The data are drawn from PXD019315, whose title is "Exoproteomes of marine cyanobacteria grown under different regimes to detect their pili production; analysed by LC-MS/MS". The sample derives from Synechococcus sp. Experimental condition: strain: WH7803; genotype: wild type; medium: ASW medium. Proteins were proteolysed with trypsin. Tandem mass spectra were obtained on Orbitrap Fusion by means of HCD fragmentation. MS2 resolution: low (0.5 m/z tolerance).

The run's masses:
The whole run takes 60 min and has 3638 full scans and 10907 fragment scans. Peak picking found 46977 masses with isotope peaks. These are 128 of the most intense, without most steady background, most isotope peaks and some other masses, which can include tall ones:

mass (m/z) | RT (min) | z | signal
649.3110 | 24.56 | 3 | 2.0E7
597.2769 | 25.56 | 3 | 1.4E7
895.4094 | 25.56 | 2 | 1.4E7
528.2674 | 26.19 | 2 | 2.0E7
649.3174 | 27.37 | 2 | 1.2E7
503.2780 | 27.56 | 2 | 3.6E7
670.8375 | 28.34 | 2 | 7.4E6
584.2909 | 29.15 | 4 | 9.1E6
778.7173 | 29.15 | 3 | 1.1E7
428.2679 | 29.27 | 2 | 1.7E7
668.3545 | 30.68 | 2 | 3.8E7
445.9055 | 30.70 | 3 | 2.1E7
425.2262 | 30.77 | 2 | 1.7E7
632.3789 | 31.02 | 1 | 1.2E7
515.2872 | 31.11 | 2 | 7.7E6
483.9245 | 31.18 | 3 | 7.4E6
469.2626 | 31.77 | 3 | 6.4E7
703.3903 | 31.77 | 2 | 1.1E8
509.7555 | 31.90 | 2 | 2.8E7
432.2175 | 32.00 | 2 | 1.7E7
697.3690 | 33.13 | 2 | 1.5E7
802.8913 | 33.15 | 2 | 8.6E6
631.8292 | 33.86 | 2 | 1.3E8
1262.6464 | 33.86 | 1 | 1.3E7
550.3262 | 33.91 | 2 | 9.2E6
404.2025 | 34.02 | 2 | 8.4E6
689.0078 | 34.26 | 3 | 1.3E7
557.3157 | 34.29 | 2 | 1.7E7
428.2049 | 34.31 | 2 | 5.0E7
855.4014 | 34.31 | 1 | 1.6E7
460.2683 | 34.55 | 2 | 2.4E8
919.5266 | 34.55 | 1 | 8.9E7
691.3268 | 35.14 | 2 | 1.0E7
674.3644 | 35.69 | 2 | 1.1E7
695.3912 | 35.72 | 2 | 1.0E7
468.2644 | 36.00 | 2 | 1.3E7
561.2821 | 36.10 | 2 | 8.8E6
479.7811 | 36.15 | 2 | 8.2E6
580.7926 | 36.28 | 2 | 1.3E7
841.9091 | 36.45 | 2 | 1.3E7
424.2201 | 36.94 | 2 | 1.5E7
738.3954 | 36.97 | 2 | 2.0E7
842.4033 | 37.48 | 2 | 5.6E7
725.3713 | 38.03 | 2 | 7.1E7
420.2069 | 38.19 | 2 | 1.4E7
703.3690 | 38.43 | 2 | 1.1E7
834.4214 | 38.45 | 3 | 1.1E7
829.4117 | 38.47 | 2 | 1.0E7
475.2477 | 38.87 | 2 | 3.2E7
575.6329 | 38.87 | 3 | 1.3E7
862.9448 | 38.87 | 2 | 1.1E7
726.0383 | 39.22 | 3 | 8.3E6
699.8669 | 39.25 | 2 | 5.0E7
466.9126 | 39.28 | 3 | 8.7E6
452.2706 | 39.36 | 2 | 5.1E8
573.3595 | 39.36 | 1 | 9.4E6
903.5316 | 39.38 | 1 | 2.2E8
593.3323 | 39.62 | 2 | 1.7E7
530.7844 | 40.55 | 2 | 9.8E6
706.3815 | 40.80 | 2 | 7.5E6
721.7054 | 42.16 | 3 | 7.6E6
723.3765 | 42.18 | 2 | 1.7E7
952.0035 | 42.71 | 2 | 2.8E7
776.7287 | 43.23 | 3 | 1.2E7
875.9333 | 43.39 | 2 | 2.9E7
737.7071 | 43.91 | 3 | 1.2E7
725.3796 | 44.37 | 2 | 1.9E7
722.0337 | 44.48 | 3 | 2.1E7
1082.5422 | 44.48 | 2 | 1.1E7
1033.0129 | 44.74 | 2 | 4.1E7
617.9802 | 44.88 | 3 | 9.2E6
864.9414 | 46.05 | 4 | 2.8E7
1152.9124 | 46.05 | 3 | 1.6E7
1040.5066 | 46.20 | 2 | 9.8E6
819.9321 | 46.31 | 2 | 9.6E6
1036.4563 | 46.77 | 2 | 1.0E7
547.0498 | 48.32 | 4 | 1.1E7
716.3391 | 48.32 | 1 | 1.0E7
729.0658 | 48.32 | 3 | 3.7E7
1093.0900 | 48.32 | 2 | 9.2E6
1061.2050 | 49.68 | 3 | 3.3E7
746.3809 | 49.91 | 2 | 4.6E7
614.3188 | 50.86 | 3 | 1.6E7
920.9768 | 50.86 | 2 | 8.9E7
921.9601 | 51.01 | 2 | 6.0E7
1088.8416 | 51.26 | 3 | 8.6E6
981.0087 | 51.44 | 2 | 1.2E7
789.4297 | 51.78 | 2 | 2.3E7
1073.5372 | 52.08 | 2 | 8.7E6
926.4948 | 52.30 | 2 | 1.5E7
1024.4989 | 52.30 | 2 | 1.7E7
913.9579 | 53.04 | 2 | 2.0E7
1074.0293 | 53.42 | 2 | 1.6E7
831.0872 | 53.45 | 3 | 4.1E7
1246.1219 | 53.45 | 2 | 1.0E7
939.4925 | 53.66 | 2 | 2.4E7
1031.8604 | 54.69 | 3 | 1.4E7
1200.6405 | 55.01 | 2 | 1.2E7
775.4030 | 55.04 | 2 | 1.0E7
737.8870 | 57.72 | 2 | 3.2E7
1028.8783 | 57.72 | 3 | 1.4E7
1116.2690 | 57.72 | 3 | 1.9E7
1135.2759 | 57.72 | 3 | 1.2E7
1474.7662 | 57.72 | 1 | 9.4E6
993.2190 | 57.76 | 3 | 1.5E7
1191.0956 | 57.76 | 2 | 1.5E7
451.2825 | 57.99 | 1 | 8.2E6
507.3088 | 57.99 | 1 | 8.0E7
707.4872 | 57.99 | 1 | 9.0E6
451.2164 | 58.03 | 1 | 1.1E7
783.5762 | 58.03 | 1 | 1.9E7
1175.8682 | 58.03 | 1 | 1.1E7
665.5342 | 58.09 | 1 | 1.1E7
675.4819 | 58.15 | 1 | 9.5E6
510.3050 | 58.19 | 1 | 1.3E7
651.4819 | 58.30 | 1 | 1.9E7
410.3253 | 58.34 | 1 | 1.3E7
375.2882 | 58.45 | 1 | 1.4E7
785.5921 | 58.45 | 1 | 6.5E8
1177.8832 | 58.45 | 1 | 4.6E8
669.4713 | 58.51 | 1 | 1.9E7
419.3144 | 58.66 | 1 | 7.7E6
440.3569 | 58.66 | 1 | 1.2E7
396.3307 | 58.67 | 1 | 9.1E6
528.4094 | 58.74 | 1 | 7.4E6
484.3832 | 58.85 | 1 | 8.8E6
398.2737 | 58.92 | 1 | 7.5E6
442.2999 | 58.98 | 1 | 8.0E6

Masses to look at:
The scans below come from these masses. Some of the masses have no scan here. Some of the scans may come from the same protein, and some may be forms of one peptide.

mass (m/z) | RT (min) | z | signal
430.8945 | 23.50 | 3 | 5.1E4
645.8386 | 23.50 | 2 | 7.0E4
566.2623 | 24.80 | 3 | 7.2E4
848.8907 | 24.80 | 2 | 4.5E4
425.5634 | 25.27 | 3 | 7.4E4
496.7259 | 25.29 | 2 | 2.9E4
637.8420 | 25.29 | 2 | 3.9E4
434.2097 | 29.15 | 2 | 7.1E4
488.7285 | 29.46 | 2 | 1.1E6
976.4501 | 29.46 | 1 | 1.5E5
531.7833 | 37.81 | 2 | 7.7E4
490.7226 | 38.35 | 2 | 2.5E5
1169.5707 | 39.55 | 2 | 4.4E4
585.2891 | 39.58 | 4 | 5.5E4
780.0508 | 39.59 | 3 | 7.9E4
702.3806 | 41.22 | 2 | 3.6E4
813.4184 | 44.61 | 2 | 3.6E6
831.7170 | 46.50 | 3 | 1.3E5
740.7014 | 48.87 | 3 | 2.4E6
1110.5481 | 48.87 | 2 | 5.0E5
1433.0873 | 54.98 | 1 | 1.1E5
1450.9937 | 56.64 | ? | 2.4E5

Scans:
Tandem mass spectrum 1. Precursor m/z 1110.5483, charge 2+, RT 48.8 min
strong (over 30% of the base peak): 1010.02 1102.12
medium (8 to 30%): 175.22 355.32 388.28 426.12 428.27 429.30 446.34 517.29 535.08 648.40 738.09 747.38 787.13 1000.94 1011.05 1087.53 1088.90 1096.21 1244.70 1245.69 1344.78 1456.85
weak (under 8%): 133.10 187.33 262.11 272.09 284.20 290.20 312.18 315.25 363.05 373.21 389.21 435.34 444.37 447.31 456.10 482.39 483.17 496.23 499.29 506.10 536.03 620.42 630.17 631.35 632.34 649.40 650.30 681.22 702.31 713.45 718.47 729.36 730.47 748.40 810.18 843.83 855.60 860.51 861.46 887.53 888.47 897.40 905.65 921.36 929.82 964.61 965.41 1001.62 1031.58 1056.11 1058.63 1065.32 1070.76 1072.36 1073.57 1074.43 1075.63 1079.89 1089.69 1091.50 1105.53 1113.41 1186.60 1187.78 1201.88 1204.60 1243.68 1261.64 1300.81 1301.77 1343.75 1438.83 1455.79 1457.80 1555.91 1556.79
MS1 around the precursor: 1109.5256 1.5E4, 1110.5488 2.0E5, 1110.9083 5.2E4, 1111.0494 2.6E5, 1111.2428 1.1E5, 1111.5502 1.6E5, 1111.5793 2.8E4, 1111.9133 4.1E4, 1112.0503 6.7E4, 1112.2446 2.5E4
Top candidate: SDC(+57.02)TALVLVGLGEASSVDRDR (prob. 0.99)
Assigned peaks:
175.22  y1+
290.20  y2+
446.34  y3+
905.65  y8+
1091.50  y10+
1204.60  y11+
1261.64  y12+
787.13  y15++
535.08  b5+
648.40  b6+
860.51  b8+
428.27  y3-H2O+
887.53  y8-H2O+
1243.68  y12-H2O+
1244.70  y12-NH3+
1343.75  y13-NH3+
1456.85  y14-NH3+
1555.91  y15-NH3+
517.29  b5-H2O+
620.42  a6+
747.38  b7+ or y6+
447.31  y3+ isotope
536.03  b5+ isotope
649.40  b6+ isotope
1245.69  y12-NH3+ isotope
1457.80  y14-NH3+ isotope
1556.79  y15-NH3+ isotope

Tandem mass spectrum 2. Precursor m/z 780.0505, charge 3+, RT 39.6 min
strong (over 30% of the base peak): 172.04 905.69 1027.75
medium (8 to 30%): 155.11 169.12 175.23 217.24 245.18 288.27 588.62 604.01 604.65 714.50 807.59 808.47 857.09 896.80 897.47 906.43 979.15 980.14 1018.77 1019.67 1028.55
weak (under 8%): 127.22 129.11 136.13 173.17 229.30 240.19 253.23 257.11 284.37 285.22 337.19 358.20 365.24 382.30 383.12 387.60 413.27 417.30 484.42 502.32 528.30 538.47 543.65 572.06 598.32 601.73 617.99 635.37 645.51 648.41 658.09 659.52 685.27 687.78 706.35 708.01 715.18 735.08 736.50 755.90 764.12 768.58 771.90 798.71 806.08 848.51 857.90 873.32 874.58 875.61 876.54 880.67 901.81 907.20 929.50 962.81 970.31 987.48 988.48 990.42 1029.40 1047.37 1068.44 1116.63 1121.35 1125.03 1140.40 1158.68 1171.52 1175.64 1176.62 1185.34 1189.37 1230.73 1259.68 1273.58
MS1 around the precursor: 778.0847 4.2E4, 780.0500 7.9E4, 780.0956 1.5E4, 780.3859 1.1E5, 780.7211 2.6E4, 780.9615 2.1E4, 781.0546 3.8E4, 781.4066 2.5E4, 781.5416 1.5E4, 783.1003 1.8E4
Top candidate: GNLPFPVSVHDEENTREELR (prob. 0.99)
Assigned peaks:
175.23  y1+
288.27  y2+
417.30  y3+
1175.64  y9+
588.62  y9++
714.50  y11++
807.59  y13++
857.09  y14++
905.69  y15++
604.01  y15+++
979.15  y16++
1027.75  y17++
172.04  b2+
285.22  b3+
382.30  b4+
528.30  y4-H2O+
1018.77  y17-H2O++
155.11  b2-NH3+
365.24  b4-NH3+
896.80  b16++ or y15-H2O++
1176.62  y9+ isotope

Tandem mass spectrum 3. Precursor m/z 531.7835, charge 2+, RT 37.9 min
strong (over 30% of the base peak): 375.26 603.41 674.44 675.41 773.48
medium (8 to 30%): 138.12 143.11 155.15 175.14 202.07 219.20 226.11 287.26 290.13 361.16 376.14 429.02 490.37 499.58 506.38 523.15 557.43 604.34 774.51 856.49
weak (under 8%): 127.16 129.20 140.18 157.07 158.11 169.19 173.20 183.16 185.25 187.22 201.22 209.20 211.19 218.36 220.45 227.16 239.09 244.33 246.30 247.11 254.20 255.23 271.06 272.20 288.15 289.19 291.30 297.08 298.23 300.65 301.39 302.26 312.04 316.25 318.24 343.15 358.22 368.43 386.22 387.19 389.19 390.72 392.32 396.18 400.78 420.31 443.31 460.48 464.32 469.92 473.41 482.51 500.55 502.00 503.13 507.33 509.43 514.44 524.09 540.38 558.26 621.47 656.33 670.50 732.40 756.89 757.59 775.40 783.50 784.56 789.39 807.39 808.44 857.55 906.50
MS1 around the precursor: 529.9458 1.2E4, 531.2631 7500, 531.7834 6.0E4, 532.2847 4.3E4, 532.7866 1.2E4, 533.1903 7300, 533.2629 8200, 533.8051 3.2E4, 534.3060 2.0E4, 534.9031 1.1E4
Top candidate: AAM(+15.99)VALDSLR (prob. 0.99)
Assigned peaks:
175.14  y1+
375.26  y3+
490.37  y4+
603.41  y5+
674.44  y6+
773.48  y7+
143.11  b2+
290.13  b3+
389.19  b4+
158.11  y1-NH3+
358.22  y3-NH3+
361.16  a4+
376.14  y3+ isotope
604.34  y5+ isotope
675.41  y6+ isotope
774.51  y7+ isotope

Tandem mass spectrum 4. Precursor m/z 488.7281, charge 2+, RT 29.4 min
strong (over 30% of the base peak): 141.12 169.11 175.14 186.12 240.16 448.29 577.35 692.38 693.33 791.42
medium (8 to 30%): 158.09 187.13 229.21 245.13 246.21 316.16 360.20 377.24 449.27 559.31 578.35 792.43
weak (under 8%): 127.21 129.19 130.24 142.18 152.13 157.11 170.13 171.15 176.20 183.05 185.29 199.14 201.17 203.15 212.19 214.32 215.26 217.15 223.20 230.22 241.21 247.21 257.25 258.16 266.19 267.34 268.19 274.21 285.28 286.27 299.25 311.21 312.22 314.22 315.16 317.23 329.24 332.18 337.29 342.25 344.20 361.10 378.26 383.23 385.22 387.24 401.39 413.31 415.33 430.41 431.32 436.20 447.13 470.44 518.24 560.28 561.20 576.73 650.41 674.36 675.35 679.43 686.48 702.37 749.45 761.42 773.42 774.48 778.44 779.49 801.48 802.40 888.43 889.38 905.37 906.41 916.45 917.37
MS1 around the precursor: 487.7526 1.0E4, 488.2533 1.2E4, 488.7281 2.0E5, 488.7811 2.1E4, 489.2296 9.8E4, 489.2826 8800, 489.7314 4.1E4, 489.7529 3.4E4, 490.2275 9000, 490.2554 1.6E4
Top candidate: ANVDEAMAR (prob. 0.99)
Assigned peaks:
175.14  y1+
246.21  y2+
377.24  y3+
448.29  y4+
577.35  y5+
692.38  y6+
791.42  y7+
905.37  y8+
186.12  b2+
285.28  b3+
802.40  b8+
157.11  y1-H2O+
229.21  y2-NH3+
360.20  y3-NH3+
431.32  y4-NH3+
559.31  y5-H2O+
674.36  y6-H2O+
675.35  y6-NH3+
888.43  y8-NH3+
169.11  b2-NH3+
268.19  b3-NH3+
383.23  b4-NH3+
158.09  a2+ or y1-NH3+
361.10  y3-NH3+ isotope
378.26  y3+ isotope
449.27  y4+ isotope
578.35  y5+ isotope
693.33  y6+ isotope
792.43  y7+ isotope
906.41  y8+ isotope

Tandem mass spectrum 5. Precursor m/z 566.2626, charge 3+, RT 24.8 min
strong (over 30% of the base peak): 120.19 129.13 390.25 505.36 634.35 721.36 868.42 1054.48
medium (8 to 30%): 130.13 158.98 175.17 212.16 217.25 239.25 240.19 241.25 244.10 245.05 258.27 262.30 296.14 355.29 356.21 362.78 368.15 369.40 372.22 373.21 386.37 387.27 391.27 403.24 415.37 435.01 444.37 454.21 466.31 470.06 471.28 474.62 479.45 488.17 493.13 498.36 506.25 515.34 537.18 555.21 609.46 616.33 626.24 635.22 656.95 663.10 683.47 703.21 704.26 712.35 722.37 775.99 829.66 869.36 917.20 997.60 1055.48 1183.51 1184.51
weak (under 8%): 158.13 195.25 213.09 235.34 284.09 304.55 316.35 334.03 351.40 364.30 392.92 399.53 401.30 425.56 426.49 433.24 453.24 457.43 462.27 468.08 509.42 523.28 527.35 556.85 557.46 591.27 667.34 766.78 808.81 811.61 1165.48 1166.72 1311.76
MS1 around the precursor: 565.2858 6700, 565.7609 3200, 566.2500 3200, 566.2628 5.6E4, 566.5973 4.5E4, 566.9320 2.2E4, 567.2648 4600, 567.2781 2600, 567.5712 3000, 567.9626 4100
Top candidate: KQEKEGEFSEDQSR (prob. 0.99)
Assigned peaks:
175.17  y1+
262.30  y2+
390.25  y3+
505.36  y4+
634.35  y5+
721.36  y6+
868.42  y7+
435.01  y7++
997.60  y8+
1054.48  y9+
1183.51  y10+
1311.76  y11+
129.13  b2++
386.37  b3+
415.37  b7++
158.13  y1-NH3+
372.22  y3-H2O+
373.21  y3-NH3+
616.33  y5-H2O+
1165.48  y10-H2O+
775.99  y13-H2O++
239.25  b2-H2O+
240.19  b2-NH3+
368.15  b3-H2O+
120.19  immonium F
391.27  y3+ isotope
506.25  y4+ isotope
635.22  y5+ isotope
722.37  y6+ isotope
869.36  y7+ isotope
1055.48  y9+ isotope
1184.51  y10+ isotope

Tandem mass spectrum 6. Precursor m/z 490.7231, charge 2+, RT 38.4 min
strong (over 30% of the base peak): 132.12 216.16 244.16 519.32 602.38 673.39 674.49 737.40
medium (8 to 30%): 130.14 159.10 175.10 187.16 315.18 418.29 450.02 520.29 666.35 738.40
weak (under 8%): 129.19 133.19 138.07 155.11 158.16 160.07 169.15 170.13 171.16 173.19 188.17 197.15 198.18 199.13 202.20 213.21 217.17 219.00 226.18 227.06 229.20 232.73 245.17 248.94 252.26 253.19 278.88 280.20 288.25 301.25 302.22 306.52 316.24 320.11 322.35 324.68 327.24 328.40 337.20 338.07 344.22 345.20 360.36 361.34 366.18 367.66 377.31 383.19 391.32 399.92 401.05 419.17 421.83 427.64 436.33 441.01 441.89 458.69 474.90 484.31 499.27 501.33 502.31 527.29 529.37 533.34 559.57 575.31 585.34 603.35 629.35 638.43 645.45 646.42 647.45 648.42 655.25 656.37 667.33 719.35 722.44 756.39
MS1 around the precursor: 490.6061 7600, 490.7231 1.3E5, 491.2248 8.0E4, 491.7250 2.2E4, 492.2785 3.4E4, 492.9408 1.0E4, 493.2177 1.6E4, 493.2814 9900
Top candidate: GWAM(+15.99)TGWR (prob. 0.95)
Source protein: Aminotransferase (C7K08_04130, A0A2P7EFX6, Synechococcus lacustris)
Assigned peaks:
175.10  y1+
418.29  y3+
519.32  y4+
666.35  y5+
737.40  y6+
244.16  b2+
315.18  b3+
158.16  y1-NH3+
344.22  y2-NH3+
501.33  y4-H2O+
502.31  y4-NH3+
719.35  y6-H2O+
226.18  b2-H2O+
602.38  b6-H2O+
216.16  a2+
159.10  immonium W
419.17  y3+ isotope
520.29  y4+ isotope
603.35  b6-H2O+ isotope
667.33  y5+ isotope
738.40  y6+ isotope

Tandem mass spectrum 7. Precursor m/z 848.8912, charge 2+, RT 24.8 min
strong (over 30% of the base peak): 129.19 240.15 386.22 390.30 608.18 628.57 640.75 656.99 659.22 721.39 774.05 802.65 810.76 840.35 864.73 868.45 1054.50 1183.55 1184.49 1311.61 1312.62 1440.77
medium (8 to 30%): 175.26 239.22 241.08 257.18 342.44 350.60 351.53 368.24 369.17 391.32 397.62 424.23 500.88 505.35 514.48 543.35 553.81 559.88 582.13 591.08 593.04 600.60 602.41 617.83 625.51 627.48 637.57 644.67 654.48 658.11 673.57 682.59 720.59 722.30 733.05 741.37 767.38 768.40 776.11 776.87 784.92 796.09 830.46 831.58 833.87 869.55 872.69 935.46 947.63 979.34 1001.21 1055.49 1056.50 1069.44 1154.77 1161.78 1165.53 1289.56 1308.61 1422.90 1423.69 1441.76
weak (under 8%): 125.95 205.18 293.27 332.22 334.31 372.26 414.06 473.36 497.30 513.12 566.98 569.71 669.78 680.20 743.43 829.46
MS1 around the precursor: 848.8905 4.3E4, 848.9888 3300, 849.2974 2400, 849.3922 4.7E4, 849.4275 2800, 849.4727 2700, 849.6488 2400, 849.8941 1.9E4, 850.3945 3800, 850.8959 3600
The same neutral mass as scan 5, in a different charge state and at about the same time. Recurring here: that scan's y1+, y3+, y4+, y6+, y7+, y9+, y10+ and y11+.
Top candidate: KQEKEGEFSEDQSR (prob. 0.99)
Assigned peaks:
175.26  y1+
390.30  y3+
505.35  y4+
721.39  y6+
868.45  y7+
1054.50  y9+
1183.55  y10+
1311.61  y11+
1440.77  y12+
784.92  y13++
257.18  b2+
386.22  b3+
514.48  b4+
829.46  b7+
654.48  b11++
372.26  y3-H2O+
1165.53  y10-H2O+
239.22  b2-H2O+
240.15  b2-NH3+
368.24  b3-H2O+
497.30  b4-NH3+
1289.56  b11-H2O+
840.35  precursor-H2O++
391.32  y3+ isotope
722.30  y6+ isotope
869.55  y7+ isotope
1055.49  y9+ isotope
1184.49  y10+ isotope
1312.62  y11+ isotope
1441.76  y12+ isotope

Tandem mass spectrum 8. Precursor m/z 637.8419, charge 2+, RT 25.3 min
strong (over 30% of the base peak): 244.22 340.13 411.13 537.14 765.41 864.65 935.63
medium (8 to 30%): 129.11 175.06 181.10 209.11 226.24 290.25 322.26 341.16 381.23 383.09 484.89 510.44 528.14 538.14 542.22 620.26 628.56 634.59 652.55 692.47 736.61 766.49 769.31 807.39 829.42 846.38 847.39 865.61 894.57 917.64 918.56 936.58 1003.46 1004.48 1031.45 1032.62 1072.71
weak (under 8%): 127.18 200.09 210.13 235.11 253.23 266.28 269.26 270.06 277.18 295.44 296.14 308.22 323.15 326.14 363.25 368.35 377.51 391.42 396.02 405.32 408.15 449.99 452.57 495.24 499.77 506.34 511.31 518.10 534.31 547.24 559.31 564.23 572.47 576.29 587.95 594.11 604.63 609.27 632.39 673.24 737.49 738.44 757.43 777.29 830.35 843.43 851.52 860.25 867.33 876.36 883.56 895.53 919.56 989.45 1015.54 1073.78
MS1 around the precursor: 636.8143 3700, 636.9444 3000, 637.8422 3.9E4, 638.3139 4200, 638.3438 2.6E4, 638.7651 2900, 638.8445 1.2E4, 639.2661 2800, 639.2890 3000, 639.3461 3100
Top candidate: AMHAVIDRHPK (prob. 0.99)
Assigned peaks:
244.22  y2+
381.23  y3+
652.55  y5+
765.41  y6+
864.65  y7+
935.63  y8+
1072.71  y9+
340.13  b3+
411.13  b4+
510.44  b5+
738.44  b7+
894.57  b8+
1031.45  b9+
129.11  y1-H2O+
226.24  y2-H2O+
363.25  y3-H2O+
917.64  y8-H2O+
322.26  b3-H2O+
175.06  a2+
383.09  a4+ or y6++
537.14  y9++ or y4+
511.31  b5+ isotope
766.49  y6+ isotope
865.61  y7+ isotope
895.53  b8+ isotope
936.58  y8+ isotope
1032.62  b9+ isotope
1073.78  y9+ isotope

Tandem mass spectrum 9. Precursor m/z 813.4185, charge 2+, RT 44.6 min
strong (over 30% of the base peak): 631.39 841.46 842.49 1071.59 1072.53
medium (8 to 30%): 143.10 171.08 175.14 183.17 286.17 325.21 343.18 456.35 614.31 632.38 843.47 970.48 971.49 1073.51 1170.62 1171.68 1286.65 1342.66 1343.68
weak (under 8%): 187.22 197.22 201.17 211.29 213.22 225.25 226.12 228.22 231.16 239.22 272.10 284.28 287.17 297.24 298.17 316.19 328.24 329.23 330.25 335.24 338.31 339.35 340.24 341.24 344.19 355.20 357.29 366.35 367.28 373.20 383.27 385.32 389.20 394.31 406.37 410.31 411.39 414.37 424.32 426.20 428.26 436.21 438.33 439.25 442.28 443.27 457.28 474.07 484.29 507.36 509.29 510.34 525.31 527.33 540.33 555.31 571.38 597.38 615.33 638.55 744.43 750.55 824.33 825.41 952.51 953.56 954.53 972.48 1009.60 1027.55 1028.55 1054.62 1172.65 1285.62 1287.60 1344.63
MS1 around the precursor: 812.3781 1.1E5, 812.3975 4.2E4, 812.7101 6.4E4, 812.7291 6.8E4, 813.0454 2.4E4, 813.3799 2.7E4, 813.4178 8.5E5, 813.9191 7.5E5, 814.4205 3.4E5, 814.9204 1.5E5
Top candidate: LGIGDVTEPLPQAC(+57.02)R (prob. 0.99)
Assigned peaks:
175.14  y1+
335.24  y2+
631.39  y5+
744.43  y6+
841.46  y7+
970.48  y8+
1071.59  y9+
1170.62  y10+
1285.62  y11+
1342.66  y12+
171.08  b2+
284.28  b3+
456.35  b5+
555.31  b6+
389.20  y3-NH3+
614.31  y5-NH3+
952.51  y8-H2O+
1054.62  y9-NH3+
438.33  b5-H2O+
143.10  a2+
428.26  a5+
615.33  y5-NH3+ isotope
632.38  y5+ isotope

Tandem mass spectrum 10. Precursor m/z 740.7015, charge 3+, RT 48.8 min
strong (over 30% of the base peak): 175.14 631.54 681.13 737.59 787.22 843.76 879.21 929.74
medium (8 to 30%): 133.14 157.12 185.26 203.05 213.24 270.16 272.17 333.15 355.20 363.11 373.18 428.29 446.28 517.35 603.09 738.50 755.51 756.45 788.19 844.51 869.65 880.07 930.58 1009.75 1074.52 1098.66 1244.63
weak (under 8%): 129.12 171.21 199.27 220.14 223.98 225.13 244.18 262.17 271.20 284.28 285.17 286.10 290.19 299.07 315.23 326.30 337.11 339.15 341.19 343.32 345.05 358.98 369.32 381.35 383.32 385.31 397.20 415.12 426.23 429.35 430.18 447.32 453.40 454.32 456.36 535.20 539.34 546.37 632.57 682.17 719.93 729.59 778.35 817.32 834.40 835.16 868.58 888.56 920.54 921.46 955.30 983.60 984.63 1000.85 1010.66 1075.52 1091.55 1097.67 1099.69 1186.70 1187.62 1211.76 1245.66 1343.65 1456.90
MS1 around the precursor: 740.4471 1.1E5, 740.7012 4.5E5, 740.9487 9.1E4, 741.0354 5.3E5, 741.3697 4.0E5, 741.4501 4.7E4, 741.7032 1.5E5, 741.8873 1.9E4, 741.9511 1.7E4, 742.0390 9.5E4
Same neutral mass as scan 1, in a different charge state and at about the same time. The peaks in common include that scan's b5+, y1+, y2+, y3+, y10+ and y15++.
Top candidate: SDC(+57.02)TALVLVGLGEASSVDRDR (prob. 0.99)
Assigned peaks:
175.14  y1+
290.19  y2+
446.28  y3+
834.40  y7+
1091.55  y10+
546.37  y10++
603.09  y11++
631.54  y12++
681.13  y13++
787.22  y15++
843.76  y16++
879.21  y17++
929.74  y18++
1009.75  y19++
203.05  b2+
363.11  b3+
535.20  b5+
1186.70  b12+
157.12  y1-H2O+
272.17  y2-H2O+
428.29  y3-H2O+
1074.52  y10-NH3+
1244.63  y12-NH3+
737.59  y14++ or b15++
429.35  y3-H2O+ isotope
447.32  y3+ isotope
1075.52  y10-NH3+ isotope
1245.66  y12-NH3+ isotope

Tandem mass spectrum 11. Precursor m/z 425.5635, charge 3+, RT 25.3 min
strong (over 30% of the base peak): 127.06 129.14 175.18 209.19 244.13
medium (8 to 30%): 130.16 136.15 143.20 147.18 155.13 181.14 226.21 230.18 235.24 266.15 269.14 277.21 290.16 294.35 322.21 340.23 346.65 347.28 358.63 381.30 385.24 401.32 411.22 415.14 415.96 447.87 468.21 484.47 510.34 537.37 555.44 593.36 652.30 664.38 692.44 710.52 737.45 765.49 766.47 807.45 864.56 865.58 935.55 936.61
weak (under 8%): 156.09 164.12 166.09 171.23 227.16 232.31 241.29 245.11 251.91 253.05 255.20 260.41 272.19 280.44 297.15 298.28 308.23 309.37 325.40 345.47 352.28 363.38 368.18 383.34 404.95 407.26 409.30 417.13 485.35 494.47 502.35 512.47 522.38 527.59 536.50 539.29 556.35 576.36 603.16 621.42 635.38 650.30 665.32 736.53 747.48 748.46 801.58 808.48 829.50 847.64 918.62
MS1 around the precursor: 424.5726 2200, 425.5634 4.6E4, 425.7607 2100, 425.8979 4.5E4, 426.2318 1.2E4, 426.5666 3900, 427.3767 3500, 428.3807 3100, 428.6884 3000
Same neutral mass as scan 8, at another charge and at about the same time. Shared peaks include scan 8's b3+, b4+, b5+, y2+, y3+, y6+, y7+ and y8+.
Top candidate: AMHAVIDRHPK (prob. 0.99)
Assigned peaks:
147.18  y1+
244.13  y2+
381.30  y3+
537.37  y4+
765.49  y6+
864.56  y7+
935.55  y8+
468.21  y8++
340.23  b3+
411.22  b4+
510.34  b5+
447.87  b8++
129.14  y1-H2O+
226.21  y2-H2O+
322.21  b3-H2O+
175.18  a2+
766.47  y6+ isotope
865.58  y7+ isotope
936.61  y8+ isotope

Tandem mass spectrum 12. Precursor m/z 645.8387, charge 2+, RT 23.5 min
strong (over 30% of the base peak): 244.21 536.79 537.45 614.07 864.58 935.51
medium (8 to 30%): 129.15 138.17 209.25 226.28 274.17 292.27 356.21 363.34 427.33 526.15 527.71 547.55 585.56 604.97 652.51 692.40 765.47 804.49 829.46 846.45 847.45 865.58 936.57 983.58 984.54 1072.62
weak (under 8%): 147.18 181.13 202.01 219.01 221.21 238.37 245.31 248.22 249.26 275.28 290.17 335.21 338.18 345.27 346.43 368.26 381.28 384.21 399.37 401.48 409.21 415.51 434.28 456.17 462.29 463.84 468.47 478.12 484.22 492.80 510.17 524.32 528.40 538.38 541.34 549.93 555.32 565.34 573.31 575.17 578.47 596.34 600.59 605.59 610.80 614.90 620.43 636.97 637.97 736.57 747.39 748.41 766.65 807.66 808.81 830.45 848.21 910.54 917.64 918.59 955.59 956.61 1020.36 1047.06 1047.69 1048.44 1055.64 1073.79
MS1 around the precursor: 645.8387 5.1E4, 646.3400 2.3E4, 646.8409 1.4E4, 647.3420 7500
Relative to scan 8, this peptide measures about 15.99 Da heavier. Recurring here: that scan's y2+, y3+, y5+, y6+, y7+, y8+ and y9+. Shifted by that mass: scan 8's b3+ to 356.21, b4+ to 427.33, b5+ to 526.15, b8+ to 910.54, b9+ to 1047.69.
Top candidate: AM(+15.99)HAVIDRHPK (prob. 0.99)
Assigned peaks:
147.18  y1+
244.21  y2+
381.28  y3+
537.45  y4+
652.51  y5+
765.47  y6+
864.58  y7+
935.51  y8+
1072.62  y9+
536.79  y9++
219.01  b2+
356.21  b3+
427.33  b4+
526.15  b5+
910.54  b8+
1047.69  b9+
129.15  y1-H2O+
226.28  y2-H2O+
363.34  y3-H2O+
747.39  y6-H2O+
846.45  y7-H2O+
917.64  y8-H2O+
918.59  y8-NH3+
1055.64  y9-NH3+
338.18  b3-H2O+
409.21  b4-H2O+
538.38  y4+ isotope
766.65  y6+ isotope
865.58  y7+ isotope
936.57  y8+ isotope
1073.79  y9+ isotope

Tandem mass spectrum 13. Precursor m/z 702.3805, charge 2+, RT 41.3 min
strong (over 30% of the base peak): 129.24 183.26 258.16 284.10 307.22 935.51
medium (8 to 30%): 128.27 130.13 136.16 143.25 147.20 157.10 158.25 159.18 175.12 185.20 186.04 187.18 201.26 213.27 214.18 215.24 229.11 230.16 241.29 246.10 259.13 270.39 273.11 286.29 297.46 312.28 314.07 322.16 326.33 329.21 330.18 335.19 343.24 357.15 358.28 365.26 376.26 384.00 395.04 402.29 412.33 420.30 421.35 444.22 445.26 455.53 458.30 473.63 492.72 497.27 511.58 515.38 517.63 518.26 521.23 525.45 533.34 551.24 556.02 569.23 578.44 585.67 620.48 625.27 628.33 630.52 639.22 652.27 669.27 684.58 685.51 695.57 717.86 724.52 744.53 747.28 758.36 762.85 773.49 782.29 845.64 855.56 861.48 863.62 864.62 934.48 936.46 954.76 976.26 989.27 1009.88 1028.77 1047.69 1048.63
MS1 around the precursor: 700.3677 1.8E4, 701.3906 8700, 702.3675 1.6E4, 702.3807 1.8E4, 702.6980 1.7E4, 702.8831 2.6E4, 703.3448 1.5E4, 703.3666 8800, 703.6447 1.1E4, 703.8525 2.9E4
Top candidate: AGEVIATTQILC(+57.02)K (prob. 0.99)
Assigned peaks:
147.20  y1+
307.22  y2+
420.30  y3+
533.34  y4+
863.62  y7+
934.48  y8+
1047.69  y9+
258.16  b3+
402.29  y3-H2O+
744.53  y6-H2O+
230.16  a3+
329.21  a4+
129.24  b2+ or y1-H2O+

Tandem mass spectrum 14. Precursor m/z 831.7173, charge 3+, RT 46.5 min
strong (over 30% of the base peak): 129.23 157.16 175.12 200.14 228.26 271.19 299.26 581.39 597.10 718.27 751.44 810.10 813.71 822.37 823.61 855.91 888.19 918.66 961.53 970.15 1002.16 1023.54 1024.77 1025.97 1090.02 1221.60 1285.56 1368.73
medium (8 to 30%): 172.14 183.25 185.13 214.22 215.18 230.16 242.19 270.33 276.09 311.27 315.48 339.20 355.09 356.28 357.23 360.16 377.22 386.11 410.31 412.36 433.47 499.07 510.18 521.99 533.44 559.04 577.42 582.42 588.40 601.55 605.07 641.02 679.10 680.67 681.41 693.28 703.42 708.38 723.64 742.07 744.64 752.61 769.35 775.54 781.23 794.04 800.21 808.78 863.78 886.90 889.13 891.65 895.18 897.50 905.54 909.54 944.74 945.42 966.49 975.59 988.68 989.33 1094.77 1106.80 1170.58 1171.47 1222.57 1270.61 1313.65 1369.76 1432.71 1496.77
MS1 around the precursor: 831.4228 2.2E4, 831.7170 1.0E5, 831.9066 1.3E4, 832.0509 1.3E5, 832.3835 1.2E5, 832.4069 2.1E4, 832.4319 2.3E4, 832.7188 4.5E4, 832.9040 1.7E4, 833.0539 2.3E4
Top candidate: VGAAQIDMM(+15.99)KFDM(+15.99)GGSAAVFGAMR (prob. 0.60) / VGAAQIDM(+15.99)MKFDM(+15.99)GGSAAVFGAMR (prob. 0.35)
Same sequence; the site is what is uncertain.
Assigned peaks (top candidate):
175.12  y1+
377.22  y3+
581.39  y5+
751.44  y7+
822.37  y8+
909.54  y9+
966.49  y10+
1023.54  y11+
1170.58  y12+
1285.56  y13+
1432.71  y14+
781.23  y15++
157.16  b2+
228.26  b3+
299.26  b4+
605.07  b11++
1094.77  b22++
360.16  y3-NH3+
769.35  b8-NH3+
129.23  a2+
200.14  a3+
582.42  y5+ isotope
752.61  y7+ isotope

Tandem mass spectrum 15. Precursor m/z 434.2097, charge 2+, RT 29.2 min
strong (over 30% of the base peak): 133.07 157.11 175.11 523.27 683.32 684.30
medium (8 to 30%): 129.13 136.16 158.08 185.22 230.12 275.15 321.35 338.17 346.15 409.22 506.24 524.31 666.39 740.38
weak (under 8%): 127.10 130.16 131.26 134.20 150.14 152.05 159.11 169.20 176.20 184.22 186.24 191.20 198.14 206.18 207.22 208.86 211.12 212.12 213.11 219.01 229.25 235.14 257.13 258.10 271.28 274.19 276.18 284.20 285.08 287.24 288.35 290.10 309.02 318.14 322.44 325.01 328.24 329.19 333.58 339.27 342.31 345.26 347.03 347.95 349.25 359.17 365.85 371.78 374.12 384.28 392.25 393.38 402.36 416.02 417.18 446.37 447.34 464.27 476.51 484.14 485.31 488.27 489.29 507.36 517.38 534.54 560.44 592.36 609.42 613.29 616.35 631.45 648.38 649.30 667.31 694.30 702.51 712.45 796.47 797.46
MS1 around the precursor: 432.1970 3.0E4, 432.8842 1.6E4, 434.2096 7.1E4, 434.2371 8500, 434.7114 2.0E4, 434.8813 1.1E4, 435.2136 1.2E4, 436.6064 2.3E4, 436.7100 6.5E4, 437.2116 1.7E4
Top candidate: ALC(+57.02)NAYR (prob. 0.98)
Assigned peaks:
175.11  y1+
338.17  y2+
409.22  y3+
523.27  y4+
683.32  y5+
796.47  y6+
185.22  b2+
345.26  b3+
506.24  y4-NH3+
157.11  a2+
136.16  immonium Y
507.36  y4-NH3+ isotope
524.31  y4+ isotope
684.30  y5+ isotope

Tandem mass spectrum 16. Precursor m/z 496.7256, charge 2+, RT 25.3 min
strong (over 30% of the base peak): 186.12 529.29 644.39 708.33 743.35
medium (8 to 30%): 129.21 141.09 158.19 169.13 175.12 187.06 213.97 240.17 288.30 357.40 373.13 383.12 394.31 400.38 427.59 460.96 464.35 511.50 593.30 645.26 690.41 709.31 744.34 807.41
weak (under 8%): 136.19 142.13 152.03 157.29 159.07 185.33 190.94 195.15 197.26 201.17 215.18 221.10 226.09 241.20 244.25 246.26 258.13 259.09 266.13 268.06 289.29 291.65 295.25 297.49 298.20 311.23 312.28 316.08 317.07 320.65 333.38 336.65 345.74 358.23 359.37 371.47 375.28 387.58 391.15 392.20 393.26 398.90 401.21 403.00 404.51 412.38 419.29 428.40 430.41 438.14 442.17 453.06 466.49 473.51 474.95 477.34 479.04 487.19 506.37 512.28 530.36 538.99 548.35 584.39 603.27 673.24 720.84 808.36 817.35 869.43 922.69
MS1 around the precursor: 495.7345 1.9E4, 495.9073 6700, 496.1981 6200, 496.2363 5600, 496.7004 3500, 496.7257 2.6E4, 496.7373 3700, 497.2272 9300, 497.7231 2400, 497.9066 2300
Compared with scan 4, the neutral mass is about 16.00 Da heavier. The peaks in common include scan 4's b2+, y1+ and y2+. Shifted by that mass: that scan's y3+ to 393.26, y4+ to 464.35, y5+ to 593.30, y6+ to 708.33, y7+ to 807.41.
Top candidate: ANVDEAM(+15.99)AR (prob. 0.99)
Assigned peaks:
175.12  y1+
246.26  y2+
393.26  y3+
464.35  y4+
593.30  y5+
708.33  y6+
807.41  y7+
186.12  b2+
529.29  b5+
288.30  y5-H2O++
690.41  y6-H2O+
169.13  b2-NH3+
383.12  b4-NH3+
158.19  a2+ or y1-NH3+
530.36  b5+ isotope
709.31  y6+ isotope
808.36  y7+ isotope

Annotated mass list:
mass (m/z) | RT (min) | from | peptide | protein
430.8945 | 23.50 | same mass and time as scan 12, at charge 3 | AM(+15.99)HAVIDRHPK | -
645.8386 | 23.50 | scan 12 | AM(+15.99)HAVIDRHPK | -
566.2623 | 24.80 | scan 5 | KQEKEGEFSEDQSR | -
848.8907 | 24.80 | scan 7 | KQEKEGEFSEDQSR | -
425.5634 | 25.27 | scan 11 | AMHAVIDRHPK | -
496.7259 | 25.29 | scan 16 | ANVDEAM(+15.99)AR | -
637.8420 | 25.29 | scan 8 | AMHAVIDRHPK | -
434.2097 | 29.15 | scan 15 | ALC(+57.02)NAYR | -
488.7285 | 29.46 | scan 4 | ANVDEAMAR | -
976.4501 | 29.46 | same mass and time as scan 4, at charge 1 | ANVDEAMAR | -
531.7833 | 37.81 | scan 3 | AAM(+15.99)VALDSLR | -
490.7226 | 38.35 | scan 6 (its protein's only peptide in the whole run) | GWAM(+15.99)TGWR | Aminotransferase (A0A2P7EFX6) (rests on one peptide)
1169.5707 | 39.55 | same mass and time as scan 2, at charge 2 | GNLPFPVSVHDEENTREELR | -
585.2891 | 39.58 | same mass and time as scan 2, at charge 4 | GNLPFPVSVHDEENTREELR | -
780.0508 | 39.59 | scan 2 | GNLPFPVSVHDEENTREELR | -
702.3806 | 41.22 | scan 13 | AGEVIATTQILC(+57.02)K | -
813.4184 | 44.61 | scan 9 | LGIGDVTEPLPQAC(+57.02)R | -
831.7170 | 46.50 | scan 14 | VGAAQIDMM(+15.99)KFDM(+15.99)GGSAAVFGAMR (site uncertain) | -
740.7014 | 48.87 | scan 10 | SDC(+57.02)TALVLVGLGEASSVDRDR | -
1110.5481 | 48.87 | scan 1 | SDC(+57.02)TALVLVGLGEASSVDRDR | -
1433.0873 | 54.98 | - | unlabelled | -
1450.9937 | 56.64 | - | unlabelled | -